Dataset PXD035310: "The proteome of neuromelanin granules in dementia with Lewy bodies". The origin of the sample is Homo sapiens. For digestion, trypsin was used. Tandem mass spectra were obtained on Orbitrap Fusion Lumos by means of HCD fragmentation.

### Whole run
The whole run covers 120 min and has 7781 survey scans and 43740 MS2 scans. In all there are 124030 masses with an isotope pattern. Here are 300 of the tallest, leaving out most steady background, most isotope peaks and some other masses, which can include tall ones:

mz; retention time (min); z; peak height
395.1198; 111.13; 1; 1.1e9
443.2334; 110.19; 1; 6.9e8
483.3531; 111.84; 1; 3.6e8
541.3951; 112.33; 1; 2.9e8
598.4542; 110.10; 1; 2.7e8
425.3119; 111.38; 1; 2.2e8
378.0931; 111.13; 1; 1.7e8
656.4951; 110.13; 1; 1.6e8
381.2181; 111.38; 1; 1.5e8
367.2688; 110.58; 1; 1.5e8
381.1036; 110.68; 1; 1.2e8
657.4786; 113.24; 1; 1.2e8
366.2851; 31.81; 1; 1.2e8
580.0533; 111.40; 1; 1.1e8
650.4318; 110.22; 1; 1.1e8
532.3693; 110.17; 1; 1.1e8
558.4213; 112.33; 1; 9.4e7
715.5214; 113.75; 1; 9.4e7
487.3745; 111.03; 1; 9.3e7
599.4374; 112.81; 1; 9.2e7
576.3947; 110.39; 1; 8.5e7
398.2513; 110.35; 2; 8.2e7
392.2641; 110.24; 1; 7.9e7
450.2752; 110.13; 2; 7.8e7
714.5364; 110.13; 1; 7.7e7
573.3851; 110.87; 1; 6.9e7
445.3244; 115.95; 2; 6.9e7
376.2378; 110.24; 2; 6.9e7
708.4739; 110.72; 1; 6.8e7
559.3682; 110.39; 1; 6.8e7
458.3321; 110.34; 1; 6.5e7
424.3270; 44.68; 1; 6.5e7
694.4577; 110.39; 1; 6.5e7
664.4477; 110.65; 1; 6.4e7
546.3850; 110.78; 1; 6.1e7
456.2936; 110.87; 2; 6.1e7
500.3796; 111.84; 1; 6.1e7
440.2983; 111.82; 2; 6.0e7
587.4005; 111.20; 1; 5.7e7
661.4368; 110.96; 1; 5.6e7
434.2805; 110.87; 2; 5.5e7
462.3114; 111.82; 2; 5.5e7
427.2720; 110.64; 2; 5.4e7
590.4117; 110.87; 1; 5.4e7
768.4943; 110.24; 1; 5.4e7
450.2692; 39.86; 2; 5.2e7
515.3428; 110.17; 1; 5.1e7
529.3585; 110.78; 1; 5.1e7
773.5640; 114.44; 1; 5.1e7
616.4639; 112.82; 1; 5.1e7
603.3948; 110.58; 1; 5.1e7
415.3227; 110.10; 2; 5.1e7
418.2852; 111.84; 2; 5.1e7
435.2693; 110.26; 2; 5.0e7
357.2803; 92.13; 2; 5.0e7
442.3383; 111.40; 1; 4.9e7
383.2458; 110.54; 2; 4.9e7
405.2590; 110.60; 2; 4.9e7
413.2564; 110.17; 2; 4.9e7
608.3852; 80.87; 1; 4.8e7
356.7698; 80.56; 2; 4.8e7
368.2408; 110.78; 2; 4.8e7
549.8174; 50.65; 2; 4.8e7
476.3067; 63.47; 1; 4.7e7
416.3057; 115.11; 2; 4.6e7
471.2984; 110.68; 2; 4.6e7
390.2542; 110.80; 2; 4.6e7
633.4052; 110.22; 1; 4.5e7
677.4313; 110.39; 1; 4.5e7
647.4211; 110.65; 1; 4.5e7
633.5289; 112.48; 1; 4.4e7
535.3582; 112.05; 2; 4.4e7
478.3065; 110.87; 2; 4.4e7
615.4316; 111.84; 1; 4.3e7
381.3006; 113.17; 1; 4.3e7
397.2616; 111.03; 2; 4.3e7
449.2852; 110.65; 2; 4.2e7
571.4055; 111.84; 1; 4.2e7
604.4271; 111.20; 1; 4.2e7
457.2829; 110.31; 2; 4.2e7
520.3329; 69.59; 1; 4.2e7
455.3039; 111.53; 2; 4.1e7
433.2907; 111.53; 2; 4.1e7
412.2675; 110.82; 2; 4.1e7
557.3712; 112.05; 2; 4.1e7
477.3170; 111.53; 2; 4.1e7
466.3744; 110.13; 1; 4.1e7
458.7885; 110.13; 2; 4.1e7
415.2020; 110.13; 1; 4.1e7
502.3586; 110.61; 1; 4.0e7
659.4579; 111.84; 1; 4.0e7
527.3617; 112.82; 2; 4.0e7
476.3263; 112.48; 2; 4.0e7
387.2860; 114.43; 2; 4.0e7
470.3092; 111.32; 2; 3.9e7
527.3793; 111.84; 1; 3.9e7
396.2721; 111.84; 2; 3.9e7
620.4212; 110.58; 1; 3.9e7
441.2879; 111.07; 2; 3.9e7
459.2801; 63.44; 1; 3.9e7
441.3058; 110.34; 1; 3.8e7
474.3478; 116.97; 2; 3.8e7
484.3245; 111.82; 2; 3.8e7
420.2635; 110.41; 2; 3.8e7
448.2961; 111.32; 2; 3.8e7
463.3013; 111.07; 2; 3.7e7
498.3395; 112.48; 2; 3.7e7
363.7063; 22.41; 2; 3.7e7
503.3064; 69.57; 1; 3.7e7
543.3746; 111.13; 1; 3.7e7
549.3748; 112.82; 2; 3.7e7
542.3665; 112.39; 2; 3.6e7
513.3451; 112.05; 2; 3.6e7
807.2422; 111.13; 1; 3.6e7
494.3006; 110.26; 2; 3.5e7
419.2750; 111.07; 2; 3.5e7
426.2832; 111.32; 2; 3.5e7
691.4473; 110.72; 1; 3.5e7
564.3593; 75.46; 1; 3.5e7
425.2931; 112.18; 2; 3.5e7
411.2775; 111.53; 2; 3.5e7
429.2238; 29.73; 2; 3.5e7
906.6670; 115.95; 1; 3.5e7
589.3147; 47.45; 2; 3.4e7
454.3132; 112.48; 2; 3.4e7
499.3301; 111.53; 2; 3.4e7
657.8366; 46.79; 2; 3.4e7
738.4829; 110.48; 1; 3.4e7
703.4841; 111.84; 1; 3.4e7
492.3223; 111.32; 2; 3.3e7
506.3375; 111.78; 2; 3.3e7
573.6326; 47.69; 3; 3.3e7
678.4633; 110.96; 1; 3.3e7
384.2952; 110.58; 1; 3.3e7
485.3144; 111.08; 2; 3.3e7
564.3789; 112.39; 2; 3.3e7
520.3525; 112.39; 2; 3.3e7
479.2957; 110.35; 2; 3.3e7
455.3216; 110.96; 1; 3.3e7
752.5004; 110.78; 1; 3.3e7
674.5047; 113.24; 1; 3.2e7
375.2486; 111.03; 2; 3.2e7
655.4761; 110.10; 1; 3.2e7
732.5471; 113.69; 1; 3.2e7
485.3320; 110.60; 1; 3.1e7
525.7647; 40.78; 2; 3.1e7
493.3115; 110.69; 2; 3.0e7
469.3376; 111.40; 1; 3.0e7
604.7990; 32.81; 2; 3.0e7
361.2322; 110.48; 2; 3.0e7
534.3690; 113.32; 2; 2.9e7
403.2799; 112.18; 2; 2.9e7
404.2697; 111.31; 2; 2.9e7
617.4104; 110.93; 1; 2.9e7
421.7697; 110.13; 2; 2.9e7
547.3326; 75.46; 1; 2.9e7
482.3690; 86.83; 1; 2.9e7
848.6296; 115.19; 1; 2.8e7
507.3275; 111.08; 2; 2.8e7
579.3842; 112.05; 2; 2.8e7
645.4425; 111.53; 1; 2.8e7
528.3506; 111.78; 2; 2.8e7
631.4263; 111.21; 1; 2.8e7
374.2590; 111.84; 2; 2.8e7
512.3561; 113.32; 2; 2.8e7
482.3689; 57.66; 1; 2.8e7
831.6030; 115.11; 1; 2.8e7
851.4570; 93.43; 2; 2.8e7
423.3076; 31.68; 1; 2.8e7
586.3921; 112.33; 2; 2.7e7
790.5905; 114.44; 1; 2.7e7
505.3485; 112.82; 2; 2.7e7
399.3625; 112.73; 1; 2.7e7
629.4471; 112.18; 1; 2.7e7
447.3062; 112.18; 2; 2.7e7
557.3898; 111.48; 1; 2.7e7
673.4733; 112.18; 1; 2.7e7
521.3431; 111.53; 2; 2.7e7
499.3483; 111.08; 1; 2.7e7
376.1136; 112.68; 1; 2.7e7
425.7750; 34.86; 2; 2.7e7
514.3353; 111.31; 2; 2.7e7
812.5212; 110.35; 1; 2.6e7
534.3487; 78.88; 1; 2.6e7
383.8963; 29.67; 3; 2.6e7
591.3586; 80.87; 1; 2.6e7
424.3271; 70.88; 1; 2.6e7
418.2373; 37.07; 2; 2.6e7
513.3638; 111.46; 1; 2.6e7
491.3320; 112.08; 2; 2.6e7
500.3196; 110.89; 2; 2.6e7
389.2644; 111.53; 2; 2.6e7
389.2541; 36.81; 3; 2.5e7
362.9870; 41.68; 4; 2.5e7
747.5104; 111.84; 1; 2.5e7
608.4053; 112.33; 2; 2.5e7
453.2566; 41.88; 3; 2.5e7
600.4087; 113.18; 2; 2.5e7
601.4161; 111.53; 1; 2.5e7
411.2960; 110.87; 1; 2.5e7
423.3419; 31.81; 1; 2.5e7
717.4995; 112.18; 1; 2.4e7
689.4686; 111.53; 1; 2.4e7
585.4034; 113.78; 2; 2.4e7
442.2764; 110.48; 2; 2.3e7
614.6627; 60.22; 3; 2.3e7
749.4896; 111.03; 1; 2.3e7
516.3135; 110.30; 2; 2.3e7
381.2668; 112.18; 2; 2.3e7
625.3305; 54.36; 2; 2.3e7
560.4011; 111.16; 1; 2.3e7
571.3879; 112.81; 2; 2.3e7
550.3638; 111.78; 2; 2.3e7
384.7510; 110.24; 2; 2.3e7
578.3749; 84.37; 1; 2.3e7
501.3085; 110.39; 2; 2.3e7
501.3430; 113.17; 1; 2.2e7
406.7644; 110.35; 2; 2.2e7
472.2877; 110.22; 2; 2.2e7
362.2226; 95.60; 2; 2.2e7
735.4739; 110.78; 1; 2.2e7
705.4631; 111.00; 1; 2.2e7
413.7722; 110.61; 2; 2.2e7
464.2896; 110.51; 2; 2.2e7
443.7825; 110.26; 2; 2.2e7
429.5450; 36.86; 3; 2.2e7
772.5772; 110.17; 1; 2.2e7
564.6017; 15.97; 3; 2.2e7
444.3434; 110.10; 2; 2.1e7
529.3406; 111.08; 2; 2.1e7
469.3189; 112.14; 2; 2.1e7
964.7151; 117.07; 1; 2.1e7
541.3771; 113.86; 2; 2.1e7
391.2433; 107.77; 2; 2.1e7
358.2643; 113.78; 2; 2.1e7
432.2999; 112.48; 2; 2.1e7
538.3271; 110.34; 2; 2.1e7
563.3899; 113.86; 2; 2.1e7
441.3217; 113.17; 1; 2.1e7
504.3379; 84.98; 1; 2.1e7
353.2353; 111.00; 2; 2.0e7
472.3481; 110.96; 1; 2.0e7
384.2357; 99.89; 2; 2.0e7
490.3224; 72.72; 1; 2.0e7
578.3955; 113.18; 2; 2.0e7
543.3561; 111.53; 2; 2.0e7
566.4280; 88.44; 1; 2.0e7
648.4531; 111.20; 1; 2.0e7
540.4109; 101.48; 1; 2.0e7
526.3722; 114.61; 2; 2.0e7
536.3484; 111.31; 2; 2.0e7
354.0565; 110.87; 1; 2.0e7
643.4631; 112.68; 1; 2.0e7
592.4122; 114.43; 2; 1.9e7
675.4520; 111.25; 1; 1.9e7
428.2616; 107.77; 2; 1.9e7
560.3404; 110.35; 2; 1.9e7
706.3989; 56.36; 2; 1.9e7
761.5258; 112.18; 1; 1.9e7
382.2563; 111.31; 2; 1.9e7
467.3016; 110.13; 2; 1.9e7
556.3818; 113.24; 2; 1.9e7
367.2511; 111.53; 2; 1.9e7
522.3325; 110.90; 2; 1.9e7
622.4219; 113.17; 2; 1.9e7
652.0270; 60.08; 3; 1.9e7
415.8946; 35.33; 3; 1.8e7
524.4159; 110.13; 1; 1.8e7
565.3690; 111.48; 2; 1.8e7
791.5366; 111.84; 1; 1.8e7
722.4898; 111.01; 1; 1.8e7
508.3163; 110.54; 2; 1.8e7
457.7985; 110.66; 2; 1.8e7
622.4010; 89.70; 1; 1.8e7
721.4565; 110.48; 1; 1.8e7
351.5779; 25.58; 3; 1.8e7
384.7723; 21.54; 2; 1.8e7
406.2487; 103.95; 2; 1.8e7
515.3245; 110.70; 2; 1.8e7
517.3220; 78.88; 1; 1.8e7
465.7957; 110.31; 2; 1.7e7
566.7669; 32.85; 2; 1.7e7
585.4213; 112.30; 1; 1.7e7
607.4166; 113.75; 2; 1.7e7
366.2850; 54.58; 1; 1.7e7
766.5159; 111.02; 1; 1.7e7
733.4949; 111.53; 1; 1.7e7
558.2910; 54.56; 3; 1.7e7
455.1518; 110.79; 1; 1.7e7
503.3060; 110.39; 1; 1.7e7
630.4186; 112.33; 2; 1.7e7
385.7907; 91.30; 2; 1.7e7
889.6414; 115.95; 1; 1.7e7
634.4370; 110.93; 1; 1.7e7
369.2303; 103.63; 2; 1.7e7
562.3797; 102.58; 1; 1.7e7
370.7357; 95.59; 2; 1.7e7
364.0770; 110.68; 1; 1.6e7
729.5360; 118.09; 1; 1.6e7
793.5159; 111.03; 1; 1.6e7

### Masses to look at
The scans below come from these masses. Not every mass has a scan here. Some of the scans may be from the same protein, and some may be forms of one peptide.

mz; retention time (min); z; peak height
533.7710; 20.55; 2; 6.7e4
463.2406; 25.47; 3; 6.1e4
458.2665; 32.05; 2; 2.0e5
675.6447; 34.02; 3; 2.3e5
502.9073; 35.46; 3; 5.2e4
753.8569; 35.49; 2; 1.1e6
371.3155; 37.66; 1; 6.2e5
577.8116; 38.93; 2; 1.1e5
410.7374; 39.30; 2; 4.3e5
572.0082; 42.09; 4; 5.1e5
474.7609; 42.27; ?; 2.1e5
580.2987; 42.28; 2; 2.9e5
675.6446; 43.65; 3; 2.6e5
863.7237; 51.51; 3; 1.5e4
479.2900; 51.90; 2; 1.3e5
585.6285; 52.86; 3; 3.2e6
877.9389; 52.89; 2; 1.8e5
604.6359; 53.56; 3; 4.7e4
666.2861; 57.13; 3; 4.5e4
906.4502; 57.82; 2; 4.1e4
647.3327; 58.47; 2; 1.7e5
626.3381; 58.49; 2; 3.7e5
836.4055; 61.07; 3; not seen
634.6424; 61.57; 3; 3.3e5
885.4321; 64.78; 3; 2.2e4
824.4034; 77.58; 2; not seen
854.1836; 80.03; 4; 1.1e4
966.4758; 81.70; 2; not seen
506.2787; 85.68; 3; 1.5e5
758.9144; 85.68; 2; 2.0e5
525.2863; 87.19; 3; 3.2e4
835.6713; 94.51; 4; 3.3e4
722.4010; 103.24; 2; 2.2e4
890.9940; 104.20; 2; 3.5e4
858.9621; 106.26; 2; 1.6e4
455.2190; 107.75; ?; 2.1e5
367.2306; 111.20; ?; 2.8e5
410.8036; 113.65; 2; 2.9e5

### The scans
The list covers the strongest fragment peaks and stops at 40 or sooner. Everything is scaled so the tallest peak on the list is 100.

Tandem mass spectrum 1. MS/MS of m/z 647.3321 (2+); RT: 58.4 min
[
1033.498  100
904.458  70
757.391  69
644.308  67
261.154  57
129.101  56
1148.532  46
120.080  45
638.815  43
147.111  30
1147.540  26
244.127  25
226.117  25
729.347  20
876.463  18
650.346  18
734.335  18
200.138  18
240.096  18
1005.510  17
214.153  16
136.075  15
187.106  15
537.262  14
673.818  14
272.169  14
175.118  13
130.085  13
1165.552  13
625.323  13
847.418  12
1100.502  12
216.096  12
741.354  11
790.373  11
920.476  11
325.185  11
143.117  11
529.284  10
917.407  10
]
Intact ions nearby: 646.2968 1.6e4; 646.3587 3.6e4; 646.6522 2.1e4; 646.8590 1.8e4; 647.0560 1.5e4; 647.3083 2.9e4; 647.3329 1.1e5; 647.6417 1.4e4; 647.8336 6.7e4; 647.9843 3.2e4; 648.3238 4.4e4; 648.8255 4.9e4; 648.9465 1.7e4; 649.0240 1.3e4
Possible peptides:
  [Carbamidomethyl]-RAPFDLFENK, probability 0.65
Interpreted peaks: 147.11 = y1; 261.15 = y2; 537.26 = y4; 650.35 = y5; 529.28 = b4; 644.31 = b5; 757.39 = b6; 904.46 = b7; 1033.50 = b8; 1147.54 = b9; 129.10 = y1-H2O; 130.09 = y1-NH3; 244.13 = y2-NH3; 876.46 = a7; 1005.51 = a8; 638.82 = p-NH3++; 120.08 = imm. F

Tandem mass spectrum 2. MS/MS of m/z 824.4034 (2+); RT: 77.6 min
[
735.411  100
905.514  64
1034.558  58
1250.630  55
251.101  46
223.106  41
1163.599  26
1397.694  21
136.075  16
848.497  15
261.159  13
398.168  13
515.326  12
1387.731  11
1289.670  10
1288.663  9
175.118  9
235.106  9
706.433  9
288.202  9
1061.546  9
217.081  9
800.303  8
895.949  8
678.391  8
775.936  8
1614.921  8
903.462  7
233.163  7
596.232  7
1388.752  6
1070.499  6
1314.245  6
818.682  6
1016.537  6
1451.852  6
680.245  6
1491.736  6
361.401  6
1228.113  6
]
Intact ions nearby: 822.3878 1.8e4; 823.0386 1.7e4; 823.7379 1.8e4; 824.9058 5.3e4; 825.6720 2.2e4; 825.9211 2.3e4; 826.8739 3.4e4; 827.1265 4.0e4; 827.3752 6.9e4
Possible peptides:
  SYFSEEGIGYNIIR, probability 0.99
Interpreted peaks: 175.12 = y1; 288.20 = y2; 515.33 = y4; 678.39 = y5; 735.41 = y6; 848.50 = y7; 905.51 = y8; 1034.56 = y9; 1163.60 = y10; 1250.63 = y11; 1397.69 = y12; 251.10 = b2; 398.17 = b3; 800.30 = b7; 1016.54 = y9-H2O; 596.23 = b5-H2O; 223.11 = a2; 217.08 = internal-SE; 235.11 = internal-FS; 136.08 = imm. Y

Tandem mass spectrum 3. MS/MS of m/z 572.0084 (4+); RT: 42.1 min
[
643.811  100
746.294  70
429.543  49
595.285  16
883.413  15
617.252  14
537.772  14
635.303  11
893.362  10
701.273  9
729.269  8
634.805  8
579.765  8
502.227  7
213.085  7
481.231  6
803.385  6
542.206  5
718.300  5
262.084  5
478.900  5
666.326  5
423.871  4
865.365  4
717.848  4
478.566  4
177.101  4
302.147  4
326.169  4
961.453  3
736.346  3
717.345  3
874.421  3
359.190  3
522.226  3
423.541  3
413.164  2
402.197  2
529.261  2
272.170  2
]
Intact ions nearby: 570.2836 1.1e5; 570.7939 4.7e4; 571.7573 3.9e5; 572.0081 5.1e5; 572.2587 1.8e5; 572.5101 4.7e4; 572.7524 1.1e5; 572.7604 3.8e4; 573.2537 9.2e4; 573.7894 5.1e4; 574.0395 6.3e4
Possible peptides:
  ELQYYVGQSFANAMYNAC[Carbamidomethyl]R, probability 0.60
Interpreted peaks: nothing assigned

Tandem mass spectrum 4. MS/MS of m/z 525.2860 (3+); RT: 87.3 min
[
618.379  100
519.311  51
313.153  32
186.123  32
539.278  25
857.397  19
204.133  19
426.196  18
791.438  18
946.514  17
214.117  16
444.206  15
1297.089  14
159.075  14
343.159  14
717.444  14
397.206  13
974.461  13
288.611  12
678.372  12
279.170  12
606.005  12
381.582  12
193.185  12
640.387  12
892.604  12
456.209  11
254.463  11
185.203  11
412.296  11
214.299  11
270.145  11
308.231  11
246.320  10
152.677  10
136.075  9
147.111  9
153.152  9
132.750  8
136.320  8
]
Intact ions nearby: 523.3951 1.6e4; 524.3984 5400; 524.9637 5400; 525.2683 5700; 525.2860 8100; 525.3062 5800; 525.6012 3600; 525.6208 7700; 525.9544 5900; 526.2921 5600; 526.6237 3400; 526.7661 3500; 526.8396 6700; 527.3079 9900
Possible peptides:
  [Carbamidomethyl]-GVETIANDVVSLATK, probability 0.75
Interpreted peaks: 147.11 = y1; 519.31 = y5; 618.38 = y6; 717.44 = y7; 946.51 = y9; 214.12 = b2; 343.16 = b3; 444.21 = b4; 857.40 = b8; 426.20 = b4-H2O; 539.28 = b5-H2O; 186.12 = a2

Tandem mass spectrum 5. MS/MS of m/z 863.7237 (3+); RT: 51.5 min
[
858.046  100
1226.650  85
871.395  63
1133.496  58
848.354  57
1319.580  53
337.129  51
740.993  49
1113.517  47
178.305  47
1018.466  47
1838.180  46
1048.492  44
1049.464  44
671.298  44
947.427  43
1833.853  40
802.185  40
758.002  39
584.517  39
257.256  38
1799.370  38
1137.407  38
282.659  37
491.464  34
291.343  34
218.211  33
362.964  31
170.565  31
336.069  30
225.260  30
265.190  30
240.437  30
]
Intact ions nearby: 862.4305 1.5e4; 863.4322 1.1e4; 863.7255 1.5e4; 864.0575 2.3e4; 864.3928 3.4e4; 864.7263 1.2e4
Possible peptides:
  [Carbamidomethyl]-C[Carbamidomethyl]FEKNEAIQAAHDAVAQEGQC[Carbamidomethyl]R, probability 0.20
  C[Carbamidomethyl]FE[Carbamidomethyl]KNEAIQAAHDAVAQEGQC[Carbamidomethyl]R, probability 0.10
Interpreted peaks, assuming the first: 848.35 = y7; 947.43 = y8; 1018.47 = y9; 1133.50 = y10; 671.30 = y12++; 1048.49 = y19++; 1049.46 = b8; 871.40 = b15++; 337.13 = a2; 858.05 = p-NH3+++

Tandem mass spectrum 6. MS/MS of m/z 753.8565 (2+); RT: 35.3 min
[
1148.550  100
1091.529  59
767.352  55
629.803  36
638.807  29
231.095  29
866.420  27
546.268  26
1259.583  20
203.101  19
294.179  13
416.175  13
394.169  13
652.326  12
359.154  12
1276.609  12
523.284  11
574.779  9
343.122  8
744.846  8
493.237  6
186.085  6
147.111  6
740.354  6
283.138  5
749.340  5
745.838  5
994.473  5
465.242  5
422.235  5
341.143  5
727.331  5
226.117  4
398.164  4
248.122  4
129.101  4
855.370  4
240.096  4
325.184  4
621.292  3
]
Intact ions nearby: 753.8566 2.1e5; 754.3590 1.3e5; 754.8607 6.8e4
Possible peptides:
  TEQGPQVDETQFK, probability 0.99
Interpreted peaks: 147.11 = y1; 294.18 = y2; 422.24 = y3; 523.28 = y4; 652.33 = y5; 767.35 = y6; 866.42 = y7; 994.47 = y8; 1091.53 = y9; 546.27 = y9++; 1148.55 = y10; 574.78 = y10++; 1276.61 = y11; 638.81 = y11++; 231.10 = b2; 359.15 = b3; 416.18 = b4; 740.35 = b7; 129.10 = y1-H2O; 749.34 = y6-H2O; 1259.58 = y11-NH3; 629.80 = y11-H2O++; 341.14 = b3-H2O; 398.16 = b4-H2O; 203.10 = a2; 744.85 = p-H2O++; 186.09 = internal-QG; 226.12 = internal-PQ; 283.14 = internal-QGP; 325.18 = internal-PQV

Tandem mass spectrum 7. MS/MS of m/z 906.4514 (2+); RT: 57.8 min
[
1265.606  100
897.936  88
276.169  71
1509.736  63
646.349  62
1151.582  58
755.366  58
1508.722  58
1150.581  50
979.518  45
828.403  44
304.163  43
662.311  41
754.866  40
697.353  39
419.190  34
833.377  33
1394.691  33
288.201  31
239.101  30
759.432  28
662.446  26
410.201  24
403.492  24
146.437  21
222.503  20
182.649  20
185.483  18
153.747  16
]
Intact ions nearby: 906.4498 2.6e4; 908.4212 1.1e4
Possible peptides:
  [Carbamidomethyl]-VFDKDGNGYISAAELR, probability 0.80
Interpreted peaks: 288.20 = y2; 646.35 = y6; 759.43 = y7; 979.52 = y9; 1150.58 = y11; 1265.61 = y12; 697.35 = y13++; 1508.72 = y14; 754.87 = y14++; 828.40 = y15++; 304.16 = b2; 419.19 = b3; 662.31 = b5; 833.38 = b7; 276.17 = a2; 897.94 = p-NH3++; 755.37 = y14++ M+1; 1151.58 = y11 M+1; 1509.74 = y14 M+1

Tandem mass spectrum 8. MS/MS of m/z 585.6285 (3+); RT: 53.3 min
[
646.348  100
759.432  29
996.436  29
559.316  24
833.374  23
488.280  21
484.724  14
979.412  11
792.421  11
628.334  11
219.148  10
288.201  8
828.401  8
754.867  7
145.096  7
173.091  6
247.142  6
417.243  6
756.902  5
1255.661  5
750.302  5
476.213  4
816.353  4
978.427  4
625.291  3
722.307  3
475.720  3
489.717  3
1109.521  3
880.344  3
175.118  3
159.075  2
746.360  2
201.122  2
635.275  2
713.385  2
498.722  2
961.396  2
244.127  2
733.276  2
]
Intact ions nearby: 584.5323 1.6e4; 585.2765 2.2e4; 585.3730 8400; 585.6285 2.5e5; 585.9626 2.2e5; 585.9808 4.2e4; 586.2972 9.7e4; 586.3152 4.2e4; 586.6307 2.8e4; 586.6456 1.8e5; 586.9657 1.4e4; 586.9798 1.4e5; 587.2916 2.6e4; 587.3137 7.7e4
Possible peptides:
  VFDKDGNGYISAAELR, probability 0.99
Interpreted peaks: 175.12 = y1; 288.20 = y2; 417.24 = y3; 488.28 = y4; 559.32 = y5; 646.35 = y6; 759.43 = y7; 754.87 = y14++; 828.40 = y15++; 247.14 = b2; 833.37 = b8; 996.44 = b9; 498.72 = b9++; 1109.52 = b10; 628.33 = y6-H2O; 746.36 = y14-NH3++; 816.35 = b8-NH3; 978.43 = b9-H2O; 979.41 = b9-NH3; 489.72 = b9-H2O++; 625.29 = b12-H2O++; 219.15 = a2; 159.08 = internal-SA; 201.12 = internal-IS; 244.13 = internal-DK

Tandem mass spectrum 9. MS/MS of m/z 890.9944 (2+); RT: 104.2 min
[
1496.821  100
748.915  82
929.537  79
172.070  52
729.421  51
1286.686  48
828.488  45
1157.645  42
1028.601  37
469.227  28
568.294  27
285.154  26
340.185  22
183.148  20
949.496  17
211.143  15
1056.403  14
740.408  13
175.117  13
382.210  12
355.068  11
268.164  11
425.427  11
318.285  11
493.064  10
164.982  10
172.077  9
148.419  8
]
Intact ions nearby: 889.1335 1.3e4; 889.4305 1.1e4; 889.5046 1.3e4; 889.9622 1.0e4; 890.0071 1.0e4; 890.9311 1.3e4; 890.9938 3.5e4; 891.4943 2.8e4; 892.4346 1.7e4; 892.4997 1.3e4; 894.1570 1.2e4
Possible peptides:
  [Carbamidomethyl]-GGLPLEEVTVAEVLAAR, probability 0.70
Interpreted peaks: 175.12 = y1; 729.42 = y7; 828.49 = y8; 929.54 = y9; 1028.60 = y10; 1157.65 = y11; 1286.69 = y12; 1496.82 = y14; 748.92 = y14++; 172.07 = b2; 285.15 = b3; 382.21 = b4; 740.41 = y14-NH3++; 183.15 = internal-LP-CO; 211.14 = internal-LP; 268.16 = internal-GLP; 340.19 = internal-PLE; 469.23 = internal-PLEE; 568.29 = internal-PLEEV

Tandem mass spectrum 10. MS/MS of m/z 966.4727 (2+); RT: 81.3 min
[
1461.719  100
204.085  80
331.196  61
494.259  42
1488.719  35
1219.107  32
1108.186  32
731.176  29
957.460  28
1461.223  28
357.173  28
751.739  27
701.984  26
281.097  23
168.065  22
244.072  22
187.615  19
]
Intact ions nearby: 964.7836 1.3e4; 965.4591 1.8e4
Possible peptides:
  GIDASDYQTVQIFYPSK, probability 0.90
Interpreted peaks: 331.20 = y3; 494.26 = y4; 1488.72 = y12; 357.17 = b4; 957.46 = p-H2O++

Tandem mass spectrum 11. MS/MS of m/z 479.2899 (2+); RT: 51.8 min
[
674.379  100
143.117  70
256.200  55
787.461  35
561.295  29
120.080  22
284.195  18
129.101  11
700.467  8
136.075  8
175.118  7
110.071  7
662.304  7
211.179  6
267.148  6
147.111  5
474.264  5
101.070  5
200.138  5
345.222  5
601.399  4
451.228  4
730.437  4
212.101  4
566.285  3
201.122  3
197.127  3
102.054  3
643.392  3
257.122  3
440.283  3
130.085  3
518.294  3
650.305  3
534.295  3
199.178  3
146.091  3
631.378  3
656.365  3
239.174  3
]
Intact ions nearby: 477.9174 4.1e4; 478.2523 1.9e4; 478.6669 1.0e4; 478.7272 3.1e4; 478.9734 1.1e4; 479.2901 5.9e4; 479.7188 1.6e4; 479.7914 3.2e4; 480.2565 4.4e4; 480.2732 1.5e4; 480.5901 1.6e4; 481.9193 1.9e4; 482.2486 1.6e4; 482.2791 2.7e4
Possible peptides:
  IAVVGASGVGK, probability 0.85
Interpreted peaks: 147.11 = y1; 518.29 = y6; 674.38 = y8; 284.20 = b3; 440.28 = b5; 129.10 = y1-H2O; 130.09 = y1-NH3; 656.37 = y8-H2O; 256.20 = a3

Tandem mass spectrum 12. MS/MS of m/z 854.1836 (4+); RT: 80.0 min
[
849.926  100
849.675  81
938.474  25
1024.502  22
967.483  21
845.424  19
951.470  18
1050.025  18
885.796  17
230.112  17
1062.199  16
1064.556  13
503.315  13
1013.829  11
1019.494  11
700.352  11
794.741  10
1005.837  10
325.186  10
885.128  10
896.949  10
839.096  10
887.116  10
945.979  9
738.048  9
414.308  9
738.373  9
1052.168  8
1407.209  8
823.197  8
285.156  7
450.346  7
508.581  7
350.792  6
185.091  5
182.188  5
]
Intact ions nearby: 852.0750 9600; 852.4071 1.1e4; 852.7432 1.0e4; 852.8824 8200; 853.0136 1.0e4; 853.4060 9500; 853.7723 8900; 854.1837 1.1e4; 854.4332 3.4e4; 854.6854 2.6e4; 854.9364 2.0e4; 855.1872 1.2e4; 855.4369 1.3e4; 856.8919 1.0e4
Possible peptides:
  QTIGNSC[Carbamidomethyl]GTIGLIH[Carbamidomethyl]AVANNQDKLGFEDGSVLK, probability 0.15
  QTIGNSC[Carbamidomethyl]GTIGLIHAVANNQDK[Carbamidomethyl]LGFEDGSVLK, probability 0.10
  QTIGNSC[Carbamidomethyl]GTIGLIHAVANNQD[Carbamidomethyl]KLGFEDGSVLK, probability 0.10
Interpreted peaks, assuming the first: 503.32 = y5; 951.47 = y9; 1064.56 = y10; 1050.03 = y19++; 700.35 = y19+++; 738.05 = y20+++; 794.74 = y22+++; 885.13 = y25+++; 1407.21 = y26++; 938.47 = y26+++; 967.48 = y27+++; 1024.50 = y29+++; 1062.20 = y30+++; 230.11 = b2; 1052.17 = b30+++; 325.19 = b3-H2O; 849.68 = p-H2O++++; 849.93 = p-NH3++++; 285.16 = internal-IGN

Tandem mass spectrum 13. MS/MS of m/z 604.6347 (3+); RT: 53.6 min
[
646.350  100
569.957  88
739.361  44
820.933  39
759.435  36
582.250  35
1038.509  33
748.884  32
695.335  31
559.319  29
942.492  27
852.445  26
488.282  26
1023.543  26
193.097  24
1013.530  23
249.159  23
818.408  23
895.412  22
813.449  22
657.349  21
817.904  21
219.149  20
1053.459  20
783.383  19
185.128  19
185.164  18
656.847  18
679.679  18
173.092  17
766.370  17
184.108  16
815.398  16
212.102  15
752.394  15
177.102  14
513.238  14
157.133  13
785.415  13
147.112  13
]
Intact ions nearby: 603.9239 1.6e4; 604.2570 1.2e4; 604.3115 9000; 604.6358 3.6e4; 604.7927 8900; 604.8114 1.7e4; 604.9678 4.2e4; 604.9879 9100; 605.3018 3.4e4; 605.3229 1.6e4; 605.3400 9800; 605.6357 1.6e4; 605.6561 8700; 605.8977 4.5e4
Possible peptides:
  VFDK[Carbamidomethyl]DGNGYISAAELR, probability 0.10
  VFD[Carbamidomethyl]KDGNGYISAAELR, probability 0.10
  VFDKD[Carbamidomethyl]GNGYISAAELR, probability 0.10
  [Carbamidomethyl]-VFDKDGNGYISAAELR, probability 0.05
Interpreted peaks, assuming the first: 488.28 = y4; 559.32 = y5; 646.35 = y6; 759.44 = y7; 783.38 = y14++; 1053.46 = b9; 219.15 = a2

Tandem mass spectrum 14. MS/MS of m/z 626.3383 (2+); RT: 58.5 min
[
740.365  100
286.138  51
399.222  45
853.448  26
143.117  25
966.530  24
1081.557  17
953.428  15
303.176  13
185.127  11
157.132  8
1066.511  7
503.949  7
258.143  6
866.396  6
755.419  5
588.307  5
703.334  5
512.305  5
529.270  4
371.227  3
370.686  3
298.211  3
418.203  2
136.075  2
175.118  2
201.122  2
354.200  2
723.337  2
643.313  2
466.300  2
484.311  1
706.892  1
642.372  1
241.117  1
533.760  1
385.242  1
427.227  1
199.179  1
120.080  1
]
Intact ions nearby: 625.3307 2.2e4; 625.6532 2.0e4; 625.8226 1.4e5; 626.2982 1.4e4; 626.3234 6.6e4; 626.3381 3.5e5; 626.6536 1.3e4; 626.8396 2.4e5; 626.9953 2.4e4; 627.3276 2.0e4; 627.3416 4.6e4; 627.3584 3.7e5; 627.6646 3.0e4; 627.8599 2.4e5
Possible peptides:
  [Carbamidomethyl]-IDIIPNPQER, probability 0.85
Interpreted peaks: 175.12 = y1; 529.27 = y4; 643.31 = y5; 740.37 = y6; 370.69 = y6++; 853.45 = y7; 427.23 = y7++; 966.53 = y8; 1081.56 = y9; 286.14 = b2; 399.22 = b3; 512.31 = b4; 723.34 = y6-NH3; 143.12 = a1; 258.14 = a2; 371.23 = a3; 484.31 = a4

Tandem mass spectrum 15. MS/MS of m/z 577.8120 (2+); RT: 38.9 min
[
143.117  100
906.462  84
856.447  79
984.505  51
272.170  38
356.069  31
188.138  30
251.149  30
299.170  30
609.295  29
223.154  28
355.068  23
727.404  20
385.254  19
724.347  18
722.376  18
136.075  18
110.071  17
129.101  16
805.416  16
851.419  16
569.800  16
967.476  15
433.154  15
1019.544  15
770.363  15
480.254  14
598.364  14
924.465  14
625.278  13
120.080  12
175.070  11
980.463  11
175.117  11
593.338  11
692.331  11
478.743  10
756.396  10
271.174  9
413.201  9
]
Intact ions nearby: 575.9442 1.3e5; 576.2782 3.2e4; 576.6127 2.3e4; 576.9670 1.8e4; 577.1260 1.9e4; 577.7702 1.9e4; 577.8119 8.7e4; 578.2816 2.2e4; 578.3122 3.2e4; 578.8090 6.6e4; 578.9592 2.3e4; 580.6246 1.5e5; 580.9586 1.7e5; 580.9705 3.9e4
Possible peptides:
  [Carbamidomethyl]-IQEENVIPR, probability 0.90
Interpreted peaks: 175.12 = y1; 272.17 = y2; 385.25 = y3; 598.36 = y5; 727.40 = y6; 856.45 = y7; 984.51 = y8; 299.17 = b2; 770.36 = b6; 967.48 = y8-NH3; 143.12 = a1; 271.17 = a2

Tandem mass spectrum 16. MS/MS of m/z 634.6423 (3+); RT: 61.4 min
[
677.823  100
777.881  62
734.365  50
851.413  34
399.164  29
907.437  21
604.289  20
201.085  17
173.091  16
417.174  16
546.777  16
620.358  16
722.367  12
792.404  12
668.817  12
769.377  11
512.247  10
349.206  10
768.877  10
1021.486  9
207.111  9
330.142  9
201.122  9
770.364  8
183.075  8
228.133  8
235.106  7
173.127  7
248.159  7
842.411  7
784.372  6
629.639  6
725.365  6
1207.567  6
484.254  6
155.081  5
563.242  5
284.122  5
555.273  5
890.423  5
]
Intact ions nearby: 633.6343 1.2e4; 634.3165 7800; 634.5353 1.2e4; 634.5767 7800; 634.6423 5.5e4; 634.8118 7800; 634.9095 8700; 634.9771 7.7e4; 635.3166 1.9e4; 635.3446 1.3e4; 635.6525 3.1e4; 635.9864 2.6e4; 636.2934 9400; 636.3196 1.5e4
Possible peptides:
  EAFSLFDK[Carbamidomethyl]DGDGTITTK, probability 0.65
Interpreted peaks: 248.16 = y2; 349.21 = y3; 620.36 = y6; 792.40 = y8; 907.44 = y9; 546.78 = y10++; 1207.57 = y11; 604.29 = y11++; 677.82 = y12++; 734.37 = y13++; 777.88 = y14++; 851.41 = y15++; 201.09 = b2; 668.82 = y12-H2O++; 725.37 = y13-H2O++; 768.88 = y14-H2O++; 842.41 = y15-H2O++; 183.08 = b2-H2O; 330.14 = b3-H2O; 417.17 = b4-H2O; 173.09 = a2; 173.13 = internal-SL-CO; 201.12 = internal-SL; 207.11 = internal-FS-CO; 235.11 = internal-FS; 563.24 = internal-FDK[Carbamidomethyl]D; 769.38 = y14-H2O++ M+1

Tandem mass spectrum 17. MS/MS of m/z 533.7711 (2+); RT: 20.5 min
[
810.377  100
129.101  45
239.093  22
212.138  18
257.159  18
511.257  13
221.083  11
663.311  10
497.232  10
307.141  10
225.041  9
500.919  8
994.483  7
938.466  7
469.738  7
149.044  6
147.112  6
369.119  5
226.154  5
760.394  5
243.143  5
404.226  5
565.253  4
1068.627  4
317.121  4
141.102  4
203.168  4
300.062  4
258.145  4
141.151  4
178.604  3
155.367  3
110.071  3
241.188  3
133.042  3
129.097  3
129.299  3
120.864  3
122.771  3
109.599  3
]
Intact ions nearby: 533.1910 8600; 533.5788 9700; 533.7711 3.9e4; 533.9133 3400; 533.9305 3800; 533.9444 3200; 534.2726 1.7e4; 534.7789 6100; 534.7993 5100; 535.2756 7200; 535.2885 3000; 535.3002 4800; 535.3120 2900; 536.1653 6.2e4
Possible peptides:
  [Carbamidomethyl]-AKFENLC[Carbamidomethyl]K, probability 0.85
Interpreted peaks: 147.11 = y1; 307.14 = y2; 663.31 = y5; 810.38 = y6; 938.47 = y7; 469.74 = y7++; 257.16 = b2; 404.23 = b3; 760.39 = b6; 129.10 = y1-H2O; 133.04 = imm. C(cam)

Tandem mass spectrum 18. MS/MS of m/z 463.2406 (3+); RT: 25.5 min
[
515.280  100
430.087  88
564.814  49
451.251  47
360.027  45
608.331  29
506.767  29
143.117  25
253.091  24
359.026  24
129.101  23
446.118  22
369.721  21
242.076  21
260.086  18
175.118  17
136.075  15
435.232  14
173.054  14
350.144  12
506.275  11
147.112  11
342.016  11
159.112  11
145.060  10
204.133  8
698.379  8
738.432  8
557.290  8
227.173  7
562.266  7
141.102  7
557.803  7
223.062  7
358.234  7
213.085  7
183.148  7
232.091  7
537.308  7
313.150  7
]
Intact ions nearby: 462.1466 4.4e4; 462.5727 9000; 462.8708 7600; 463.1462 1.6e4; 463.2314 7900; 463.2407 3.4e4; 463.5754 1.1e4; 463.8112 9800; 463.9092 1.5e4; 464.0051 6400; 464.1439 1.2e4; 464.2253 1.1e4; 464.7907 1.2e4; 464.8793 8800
Possible peptides:
  DGSVQYPVNRPR, probability 0.99
Interpreted peaks: 175.12 = y1; 738.43 = y6; 369.72 = y6++; 451.25 = y7++; 515.28 = y8++; 564.81 = y9++; 608.33 = y10++; 173.05 = b2; 260.09 = b3; 506.77 = y8-NH3++; 242.08 = b3-H2O; 145.06 = a2; 232.09 = a3; 136.08 = imm. Y

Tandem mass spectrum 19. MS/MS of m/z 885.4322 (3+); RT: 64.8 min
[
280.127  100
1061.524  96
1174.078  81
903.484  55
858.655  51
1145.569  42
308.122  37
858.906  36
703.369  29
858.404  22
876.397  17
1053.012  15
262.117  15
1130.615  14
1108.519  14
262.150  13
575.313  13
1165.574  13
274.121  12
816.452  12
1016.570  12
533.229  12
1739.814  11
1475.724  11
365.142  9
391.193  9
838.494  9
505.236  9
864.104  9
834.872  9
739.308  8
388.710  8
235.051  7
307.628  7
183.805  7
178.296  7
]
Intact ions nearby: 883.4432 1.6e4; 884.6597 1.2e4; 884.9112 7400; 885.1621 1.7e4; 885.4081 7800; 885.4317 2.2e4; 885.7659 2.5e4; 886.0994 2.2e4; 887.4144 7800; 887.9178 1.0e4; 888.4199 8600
Possible peptides:
  [Carbamidomethyl]-SYGPAPGAGHVQEESNLSLQALESR, probability 0.60
Interpreted peaks: 262.15 = y2; 391.19 = y3; 575.31 = y5; 703.37 = y6; 816.45 = y7; 903.48 = y8; 1016.57 = y9; 1130.62 = y10; 1475.72 = y13; 1061.52 = y20++; 1145.57 = y22++; 1174.08 = y23++; 308.12 = b2; 365.14 = b3; 533.23 = b5; 876.40 = b17++; 1053.01 = y20-NH3++; 1165.57 = y23-NH3++; 280.13 = a2; 505.24 = a5

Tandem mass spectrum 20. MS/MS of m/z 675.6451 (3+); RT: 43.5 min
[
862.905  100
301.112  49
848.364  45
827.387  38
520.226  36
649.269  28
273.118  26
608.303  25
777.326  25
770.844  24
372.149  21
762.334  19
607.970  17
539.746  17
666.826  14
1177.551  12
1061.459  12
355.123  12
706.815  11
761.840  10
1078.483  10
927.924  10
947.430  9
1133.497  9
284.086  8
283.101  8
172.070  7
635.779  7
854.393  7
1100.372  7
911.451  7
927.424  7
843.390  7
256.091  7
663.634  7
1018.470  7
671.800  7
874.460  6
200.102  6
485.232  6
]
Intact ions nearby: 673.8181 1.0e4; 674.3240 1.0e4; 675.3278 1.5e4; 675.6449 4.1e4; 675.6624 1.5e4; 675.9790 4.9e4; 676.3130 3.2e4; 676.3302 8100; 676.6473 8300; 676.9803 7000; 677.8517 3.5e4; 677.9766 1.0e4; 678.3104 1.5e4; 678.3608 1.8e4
Possible peptides:
  [Carbamidomethyl]-NEAIQAAHDAVAQEGQC[Carbamidomethyl]R, probability 0.75
Interpreted peaks: 520.23 = y4; 649.27 = y5; 777.33 = y6; 848.36 = y7; 947.43 = y8; 1018.47 = y9; 1133.50 = y10; 635.78 = y11++; 706.82 = y13++; 770.84 = y14++; 827.39 = y15++; 862.91 = y16++; 927.42 = y17++; 172.07 = b1; 301.11 = b2; 372.15 = b3; 485.23 = b4; 1078.48 = b10; 539.75 = b10++; 1177.55 = b11; 761.84 = y14-H2O++; 762.33 = y14-NH3++; 854.39 = y16-NH3++; 283.10 = b2-H2O; 284.09 = b2-NH3; 355.12 = b3-NH3; 1061.46 = b10-NH3; 273.12 = a2; 200.10 = internal-QA; 927.92 = y17++ M+1

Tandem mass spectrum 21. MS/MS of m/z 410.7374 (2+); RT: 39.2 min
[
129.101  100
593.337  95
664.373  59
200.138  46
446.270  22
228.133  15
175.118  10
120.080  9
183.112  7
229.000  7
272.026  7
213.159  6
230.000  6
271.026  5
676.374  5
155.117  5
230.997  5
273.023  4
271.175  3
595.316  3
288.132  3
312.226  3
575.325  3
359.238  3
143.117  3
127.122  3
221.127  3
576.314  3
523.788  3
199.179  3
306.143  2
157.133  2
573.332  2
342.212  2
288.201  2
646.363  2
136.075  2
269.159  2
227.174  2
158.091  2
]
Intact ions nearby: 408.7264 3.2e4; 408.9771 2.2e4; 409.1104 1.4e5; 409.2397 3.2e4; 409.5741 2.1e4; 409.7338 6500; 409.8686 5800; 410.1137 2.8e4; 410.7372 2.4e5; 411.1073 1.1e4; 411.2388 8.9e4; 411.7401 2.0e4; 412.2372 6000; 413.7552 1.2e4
Possible peptides:
  [Carbamidomethyl]-VAFSAIR, probability 0.85
Interpreted peaks: 175.12 = y1; 288.20 = y2; 359.24 = y3; 446.27 = y4; 593.34 = y5; 664.37 = y6; 228.13 = b2; 158.09 = y1-NH3; 271.18 = y2-NH3; 342.21 = y3-NH3; 575.33 = y5-H2O; 576.31 = y5-NH3; 129.10 = a1; 200.14 = a2; 288.13 = internal-AFS-H2O; 306.14 = internal-AFS; 120.08 = imm. F

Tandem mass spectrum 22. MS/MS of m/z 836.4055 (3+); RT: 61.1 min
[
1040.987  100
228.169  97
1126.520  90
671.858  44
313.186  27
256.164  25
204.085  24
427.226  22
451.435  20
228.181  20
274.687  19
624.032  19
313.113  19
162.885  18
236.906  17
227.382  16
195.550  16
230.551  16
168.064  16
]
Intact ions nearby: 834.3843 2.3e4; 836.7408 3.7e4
Possible peptides:
  [Carbamidomethyl]-VVGNPFDSKTEQGPQVDETQFK, probability 0.35
Interpreted peaks: 1040.99 = y18++; 1126.52 = y20++; 256.16 = b2; 313.19 = b3; 427.23 = b4; 228.17 = a2

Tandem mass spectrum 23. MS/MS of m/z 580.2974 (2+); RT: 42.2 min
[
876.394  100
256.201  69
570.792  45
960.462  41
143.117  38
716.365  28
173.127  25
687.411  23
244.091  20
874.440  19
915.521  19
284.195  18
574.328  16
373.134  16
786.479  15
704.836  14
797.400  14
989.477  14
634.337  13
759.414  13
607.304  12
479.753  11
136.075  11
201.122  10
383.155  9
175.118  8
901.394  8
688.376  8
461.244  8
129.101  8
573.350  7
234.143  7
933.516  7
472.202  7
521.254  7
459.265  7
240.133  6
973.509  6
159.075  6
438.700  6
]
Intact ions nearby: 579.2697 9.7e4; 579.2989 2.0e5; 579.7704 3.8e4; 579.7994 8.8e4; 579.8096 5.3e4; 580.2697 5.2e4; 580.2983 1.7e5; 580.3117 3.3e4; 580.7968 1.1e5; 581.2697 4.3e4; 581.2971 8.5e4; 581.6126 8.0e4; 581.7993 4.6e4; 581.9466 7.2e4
Possible peptides:
  [Carbamidomethyl]-LLC[Carbamidomethyl]GGGIAADR, probability 0.35
Interpreted peaks: 175.12 = y1; 716.37 = y8; 876.39 = y9; 438.70 = y9++; 989.48 = y10; 284.20 = b2; 143.12 = a1; 256.20 = a2

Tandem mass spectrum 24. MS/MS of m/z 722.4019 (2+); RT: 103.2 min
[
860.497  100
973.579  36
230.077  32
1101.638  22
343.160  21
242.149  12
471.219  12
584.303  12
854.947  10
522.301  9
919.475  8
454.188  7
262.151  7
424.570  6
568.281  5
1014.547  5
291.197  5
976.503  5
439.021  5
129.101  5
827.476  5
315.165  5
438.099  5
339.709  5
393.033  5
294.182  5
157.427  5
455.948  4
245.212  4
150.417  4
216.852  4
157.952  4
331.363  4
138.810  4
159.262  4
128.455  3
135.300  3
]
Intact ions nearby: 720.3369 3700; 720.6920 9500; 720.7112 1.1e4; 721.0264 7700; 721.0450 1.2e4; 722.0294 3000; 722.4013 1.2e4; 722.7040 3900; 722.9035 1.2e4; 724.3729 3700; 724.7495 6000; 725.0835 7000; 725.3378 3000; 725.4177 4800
Possible peptides:
  DNLQLPLQFLSR, probability 0.99
Interpreted peaks: 262.15 = y2; 522.30 = y4; 860.50 = y7; 973.58 = y8; 1101.64 = y9; 230.08 = b2; 343.16 = b3; 471.22 = b4; 584.30 = b5; 454.19 = b4-NH3; 315.17 = a3; 242.15 = internal-LQ

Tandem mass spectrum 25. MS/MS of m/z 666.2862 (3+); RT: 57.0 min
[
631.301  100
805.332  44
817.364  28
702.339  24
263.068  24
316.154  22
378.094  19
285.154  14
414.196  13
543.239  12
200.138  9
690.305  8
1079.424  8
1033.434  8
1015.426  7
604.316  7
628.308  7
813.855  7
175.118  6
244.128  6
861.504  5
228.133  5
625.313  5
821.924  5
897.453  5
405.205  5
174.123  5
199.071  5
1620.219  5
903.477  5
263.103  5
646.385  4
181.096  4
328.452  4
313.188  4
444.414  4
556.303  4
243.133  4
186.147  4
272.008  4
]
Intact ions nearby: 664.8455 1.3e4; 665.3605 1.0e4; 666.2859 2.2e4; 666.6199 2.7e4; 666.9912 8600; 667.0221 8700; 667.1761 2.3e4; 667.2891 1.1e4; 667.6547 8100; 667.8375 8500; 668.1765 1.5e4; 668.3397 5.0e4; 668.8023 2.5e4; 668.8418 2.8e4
Possible peptides:
  [Carbamidomethyl]-VQEEFDIDM[Oxidation]DAPETER, probability 0.75
Interpreted peaks: 175.12 = y1; 405.21 = y3; 631.30 = y5; 316.15 = y5++; 702.34 = y6; 817.36 = y7; 1079.42 = y9; 285.15 = b2; 414.20 = b3; 543.24 = b4; 690.31 = b5; 805.33 = b6; 1033.43 = b8; 1015.43 = b8-H2O; 263.07 = internal-DM[Oxidation]; 263.10 = internal-FD; 378.09 = internal-DM[Oxidation]D

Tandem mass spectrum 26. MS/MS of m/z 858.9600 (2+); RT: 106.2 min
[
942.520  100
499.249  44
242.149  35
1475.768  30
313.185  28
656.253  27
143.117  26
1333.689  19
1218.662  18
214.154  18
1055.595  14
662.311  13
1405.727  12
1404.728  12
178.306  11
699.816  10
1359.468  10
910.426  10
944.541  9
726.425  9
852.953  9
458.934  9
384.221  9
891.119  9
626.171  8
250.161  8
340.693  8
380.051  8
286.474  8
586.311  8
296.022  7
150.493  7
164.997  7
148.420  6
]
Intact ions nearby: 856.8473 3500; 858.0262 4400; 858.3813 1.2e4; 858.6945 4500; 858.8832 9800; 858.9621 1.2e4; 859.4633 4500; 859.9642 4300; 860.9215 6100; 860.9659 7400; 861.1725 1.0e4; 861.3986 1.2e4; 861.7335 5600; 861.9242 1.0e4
Possible peptides:
  [Carbamidomethyl]-IAAADYIPTVEDILR, probability 0.40
Interpreted peaks: 942.52 = y8; 1055.60 = y9; 1218.66 = y10; 1333.69 = y11; 1404.73 = y12; 1475.77 = y13; 242.15 = b2; 313.19 = b3; 384.22 = b4; 499.25 = b5; 662.31 = b6; 143.12 = a1; 214.15 = a2; 1405.73 = y12 M+1

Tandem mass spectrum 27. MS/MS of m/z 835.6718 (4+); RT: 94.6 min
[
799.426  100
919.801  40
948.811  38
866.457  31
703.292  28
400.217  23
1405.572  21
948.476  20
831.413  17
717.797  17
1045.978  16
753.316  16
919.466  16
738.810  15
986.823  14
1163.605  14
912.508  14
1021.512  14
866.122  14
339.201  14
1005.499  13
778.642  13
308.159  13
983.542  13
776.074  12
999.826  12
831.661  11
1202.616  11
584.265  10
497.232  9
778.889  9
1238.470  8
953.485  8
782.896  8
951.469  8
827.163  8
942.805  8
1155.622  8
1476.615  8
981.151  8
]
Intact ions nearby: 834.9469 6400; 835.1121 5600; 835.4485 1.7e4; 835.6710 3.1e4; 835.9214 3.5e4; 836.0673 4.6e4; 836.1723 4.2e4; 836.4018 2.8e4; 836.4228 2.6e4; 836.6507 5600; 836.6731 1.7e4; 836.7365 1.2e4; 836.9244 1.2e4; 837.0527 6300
Possible peptides:
  [Gln->pyro-Glu]-QTIGNSC[Carbamidomethyl]GTIGLIHAVANNQDKLGFEDGSVLK, probability 0.60
Interpreted peaks: 951.47 = y9; 1021.51 = y19++; 866.12 = y25+++; 919.47 = y26+++; 948.48 = y27+++; 1005.50 = y29+++; 497.23 = b5; 584.27 = b6; 308.16 = b3-H2O; 831.41 = p-NH3++++; 831.66 = p-NH3++++ M+1; 866.46 = y25+++ M+1; 919.80 = y26+++ M+1; 948.81 = y27+++ M+1
Probable second peptide in the scan: ANC[Carbamidomethyl]SDNEFTQALTAAIPPESLTR (3+), giving 799.43 = y7; 912.51 = y8; 983.54 = y9; 1155.62 = y11; 1238.47 = b11

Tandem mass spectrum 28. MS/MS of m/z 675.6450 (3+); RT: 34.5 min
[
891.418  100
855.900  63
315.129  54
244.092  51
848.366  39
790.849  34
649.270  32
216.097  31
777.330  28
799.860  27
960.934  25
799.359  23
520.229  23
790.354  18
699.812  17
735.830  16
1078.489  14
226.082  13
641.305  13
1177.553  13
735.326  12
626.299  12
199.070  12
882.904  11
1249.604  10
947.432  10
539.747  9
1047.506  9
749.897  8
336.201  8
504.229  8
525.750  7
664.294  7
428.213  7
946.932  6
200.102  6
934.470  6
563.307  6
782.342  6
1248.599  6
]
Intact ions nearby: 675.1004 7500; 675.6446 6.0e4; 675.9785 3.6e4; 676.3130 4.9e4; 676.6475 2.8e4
Possible peptides:
  NEAIQAAH[Carbamidomethyl]DAVAQEGQC[Carbamidomethyl]R, probability 0.60
  NEAIQAAHD[Carbamidomethyl]AVAQEGQC[Carbamidomethyl]R, probability 0.15
Interpreted peaks, assuming the first: 520.23 = y4; 649.27 = y5; 777.33 = y6; 848.37 = y7; 947.43 = y8; 664.29 = y11++; 699.81 = y12++; 735.33 = y13++; 799.36 = y14++; 855.90 = y15++; 891.42 = y16++; 244.09 = b2; 315.13 = b3; 428.21 = b4; 504.23 = b9++; 1078.49 = b10; 539.75 = b10++; 1177.55 = b11; 1248.60 = b12; 790.35 = y14-H2O++; 790.85 = y14-NH3++; 882.90 = y16-NH3++; 946.93 = y17-H2O++; 226.08 = b2-H2O; 216.10 = a2; 200.10 = internal-QA; 735.83 = y13++ M+1; 799.86 = y14++ M+1

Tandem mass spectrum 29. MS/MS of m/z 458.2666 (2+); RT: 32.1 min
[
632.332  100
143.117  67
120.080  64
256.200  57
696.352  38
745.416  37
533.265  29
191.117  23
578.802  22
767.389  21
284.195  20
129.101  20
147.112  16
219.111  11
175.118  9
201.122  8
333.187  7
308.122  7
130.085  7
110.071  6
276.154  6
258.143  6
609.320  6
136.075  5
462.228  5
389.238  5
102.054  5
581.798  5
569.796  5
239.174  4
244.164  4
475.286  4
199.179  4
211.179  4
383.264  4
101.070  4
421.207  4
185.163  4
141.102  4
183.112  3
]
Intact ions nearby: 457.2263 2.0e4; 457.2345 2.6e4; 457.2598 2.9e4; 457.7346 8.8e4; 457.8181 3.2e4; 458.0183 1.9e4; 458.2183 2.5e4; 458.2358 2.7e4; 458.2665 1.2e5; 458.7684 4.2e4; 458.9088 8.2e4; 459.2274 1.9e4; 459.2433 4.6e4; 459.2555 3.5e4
Possible peptides:
  [Carbamidomethyl]-ILVAEGTR, probability 0.85
Interpreted peaks: 175.12 = y1; 333.19 = y3; 462.23 = y4; 533.27 = y5; 632.33 = y6; 745.42 = y7; 284.20 = b2; 383.26 = b3; 143.12 = a1; 256.20 = a2; 102.05 = imm. E

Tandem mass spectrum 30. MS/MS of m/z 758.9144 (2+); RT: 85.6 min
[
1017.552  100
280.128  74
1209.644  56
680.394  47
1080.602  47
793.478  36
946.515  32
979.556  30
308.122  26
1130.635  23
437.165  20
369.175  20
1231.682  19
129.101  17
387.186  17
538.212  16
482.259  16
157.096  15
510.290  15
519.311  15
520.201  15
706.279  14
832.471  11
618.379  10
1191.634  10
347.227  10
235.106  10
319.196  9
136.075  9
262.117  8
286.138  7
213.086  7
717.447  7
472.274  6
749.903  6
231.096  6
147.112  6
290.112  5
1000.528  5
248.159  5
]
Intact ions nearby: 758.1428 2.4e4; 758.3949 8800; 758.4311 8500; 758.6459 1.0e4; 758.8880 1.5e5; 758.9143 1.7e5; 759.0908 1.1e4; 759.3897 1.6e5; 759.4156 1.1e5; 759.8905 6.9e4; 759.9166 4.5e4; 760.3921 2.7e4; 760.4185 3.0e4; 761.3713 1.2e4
Possible peptides:
  GVETIANDVVSLATK, probability 0.99
Interpreted peaks: 147.11 = y1; 248.16 = y2; 319.20 = y3; 519.31 = y5; 618.38 = y6; 717.45 = y7; 832.47 = y8; 946.52 = y9; 1017.55 = y10; 1130.64 = y11; 1231.68 = y12; 157.10 = b2; 286.14 = b3; 387.19 = b4; 1000.53 = y10-NH3; 369.18 = b4-H2O; 482.26 = b5-H2O; 129.10 = a2; 749.90 = p-H2O++; 213.09 = internal-ET-H2O; 231.10 = internal-ET

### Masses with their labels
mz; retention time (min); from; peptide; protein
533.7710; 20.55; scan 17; [Carbamidomethyl]-AKFENLC[Carbamidomethyl]K; HSP90AB1 (or a close relative)
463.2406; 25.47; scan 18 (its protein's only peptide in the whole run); DGSVQYPVNRPR; HAPLN4 (rests on one peptide)
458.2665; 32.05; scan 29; [Carbamidomethyl]-ILVAEGTR; DLAT
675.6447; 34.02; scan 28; NEAIQAAH[Carbamidomethyl]DAVAQEGQC[Carbamidomethyl]R (uncertain); UCHL1, if the peptide is right
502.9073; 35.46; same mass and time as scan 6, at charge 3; TEQGPQVDETQFK; ALDH2
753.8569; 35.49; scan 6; TEQGPQVDETQFK; ALDH2
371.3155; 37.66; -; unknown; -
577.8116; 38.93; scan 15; [Carbamidomethyl]-IQEENVIPR; LRPPRC
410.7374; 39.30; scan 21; [Carbamidomethyl]-VAFSAIR; CBLN1
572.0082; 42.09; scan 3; ELQYYVGQSFANAMYNAC[Carbamidomethyl]R (uncertain); NPC1, if the peptide is right
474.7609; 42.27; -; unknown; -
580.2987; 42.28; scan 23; [Carbamidomethyl]-LLC[Carbamidomethyl]GGGIAADR (only a guess); ALDH2, if the peptide is right
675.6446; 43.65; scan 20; [Carbamidomethyl]-NEAIQAAHDAVAQEGQC[Carbamidomethyl]R (uncertain); UCHL1, if the peptide is right
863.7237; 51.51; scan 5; [Carbamidomethyl]-C[Carbamidomethyl]FEKNEAIQAAHDAVAQEGQC[Carbamidomethyl]R (only a guess); UCHL1, if the peptide is right
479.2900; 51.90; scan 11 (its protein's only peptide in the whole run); IAVVGASGVGK; RASL11B (rests on one peptide)
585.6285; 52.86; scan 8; VFDKDGNGYISAAELR; CALM1
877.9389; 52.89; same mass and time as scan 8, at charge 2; VFDKDGNGYISAAELR; CALM1
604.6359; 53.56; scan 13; VFDK[Carbamidomethyl]DGNGYISAAELR (only a guess); CALM1, if the peptide is right
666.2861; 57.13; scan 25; [Carbamidomethyl]-VQEEFDIDM[Oxidation]DAPETER (uncertain); PCP4, if the peptide is right
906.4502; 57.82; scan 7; [Carbamidomethyl]-VFDKDGNGYISAAELR (uncertain); CALM1, if the peptide is right
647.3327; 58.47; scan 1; [Carbamidomethyl]-RAPFDLFENK (uncertain); HSP90AB1 (or a close relative), if the peptide is right
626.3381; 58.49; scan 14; [Carbamidomethyl]-IDIIPNPQER; HSP90AB1 (or a close relative)
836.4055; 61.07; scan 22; [Carbamidomethyl]-VVGNPFDSKTEQGPQVDETQFK (only a guess); ALDH2, if the peptide is right
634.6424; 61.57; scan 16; EAFSLFDK[Carbamidomethyl]DGDGTITTK (uncertain); CALM1, if the peptide is right
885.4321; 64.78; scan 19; [Carbamidomethyl]-SYGPAPGAGHVQEESNLSLQALESR (uncertain); AIMP2, if the peptide is right
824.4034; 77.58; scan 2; SYFSEEGIGYNIIR; GBA1
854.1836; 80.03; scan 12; QTIGNSC[Carbamidomethyl]GTIGLIH[Carbamidomethyl]AVANNQDKLGFEDGSVLK (only a guess); UCHL1, if the peptide is right
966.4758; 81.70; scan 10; GIDASDYQTVQIFYPSK; PREP
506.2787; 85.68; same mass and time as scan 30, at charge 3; GVETIANDVVSLATK; DLAT
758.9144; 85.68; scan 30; GVETIANDVVSLATK; DLAT
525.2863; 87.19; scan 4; [Carbamidomethyl]-GVETIANDVVSLATK (uncertain); DLAT, if the peptide is right
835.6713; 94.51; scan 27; [Gln->pyro-Glu]-QTIGNSC[Carbamidomethyl]GTIGLIHAVANNQDKLGFEDGSVLK (uncertain); UCHL1, if the peptide is right
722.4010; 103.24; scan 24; DNLQLPLQFLSR; NPC1
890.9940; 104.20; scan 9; [Carbamidomethyl]-GGLPLEEVTVAEVLAAR (uncertain); ARSA, if the peptide is right
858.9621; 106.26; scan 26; [Carbamidomethyl]-IAAADYIPTVEDILR (only a guess); GNAZ, if the peptide is right
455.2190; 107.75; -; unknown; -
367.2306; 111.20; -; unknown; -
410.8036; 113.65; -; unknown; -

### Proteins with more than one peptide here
- Scans 14 and 17: 2 peptides of Heat shock protein HSP 90-beta (HSP90AB1, P08238). These scans cover residues 73-82 and 558-565 of its 724 residues. Each could also come from a close relative. Scan 1 may belong here too.
- Scans 29 and 30: 2 peptides of Dihydrolipoyllysine-residue acetyltransferase component of pyruvate dehydrogenase complex, mitochondrial (DLAT, P10515). These scans cover residues 148-155 and 533-547 of its 647 residues. Scan 4 may belong here too.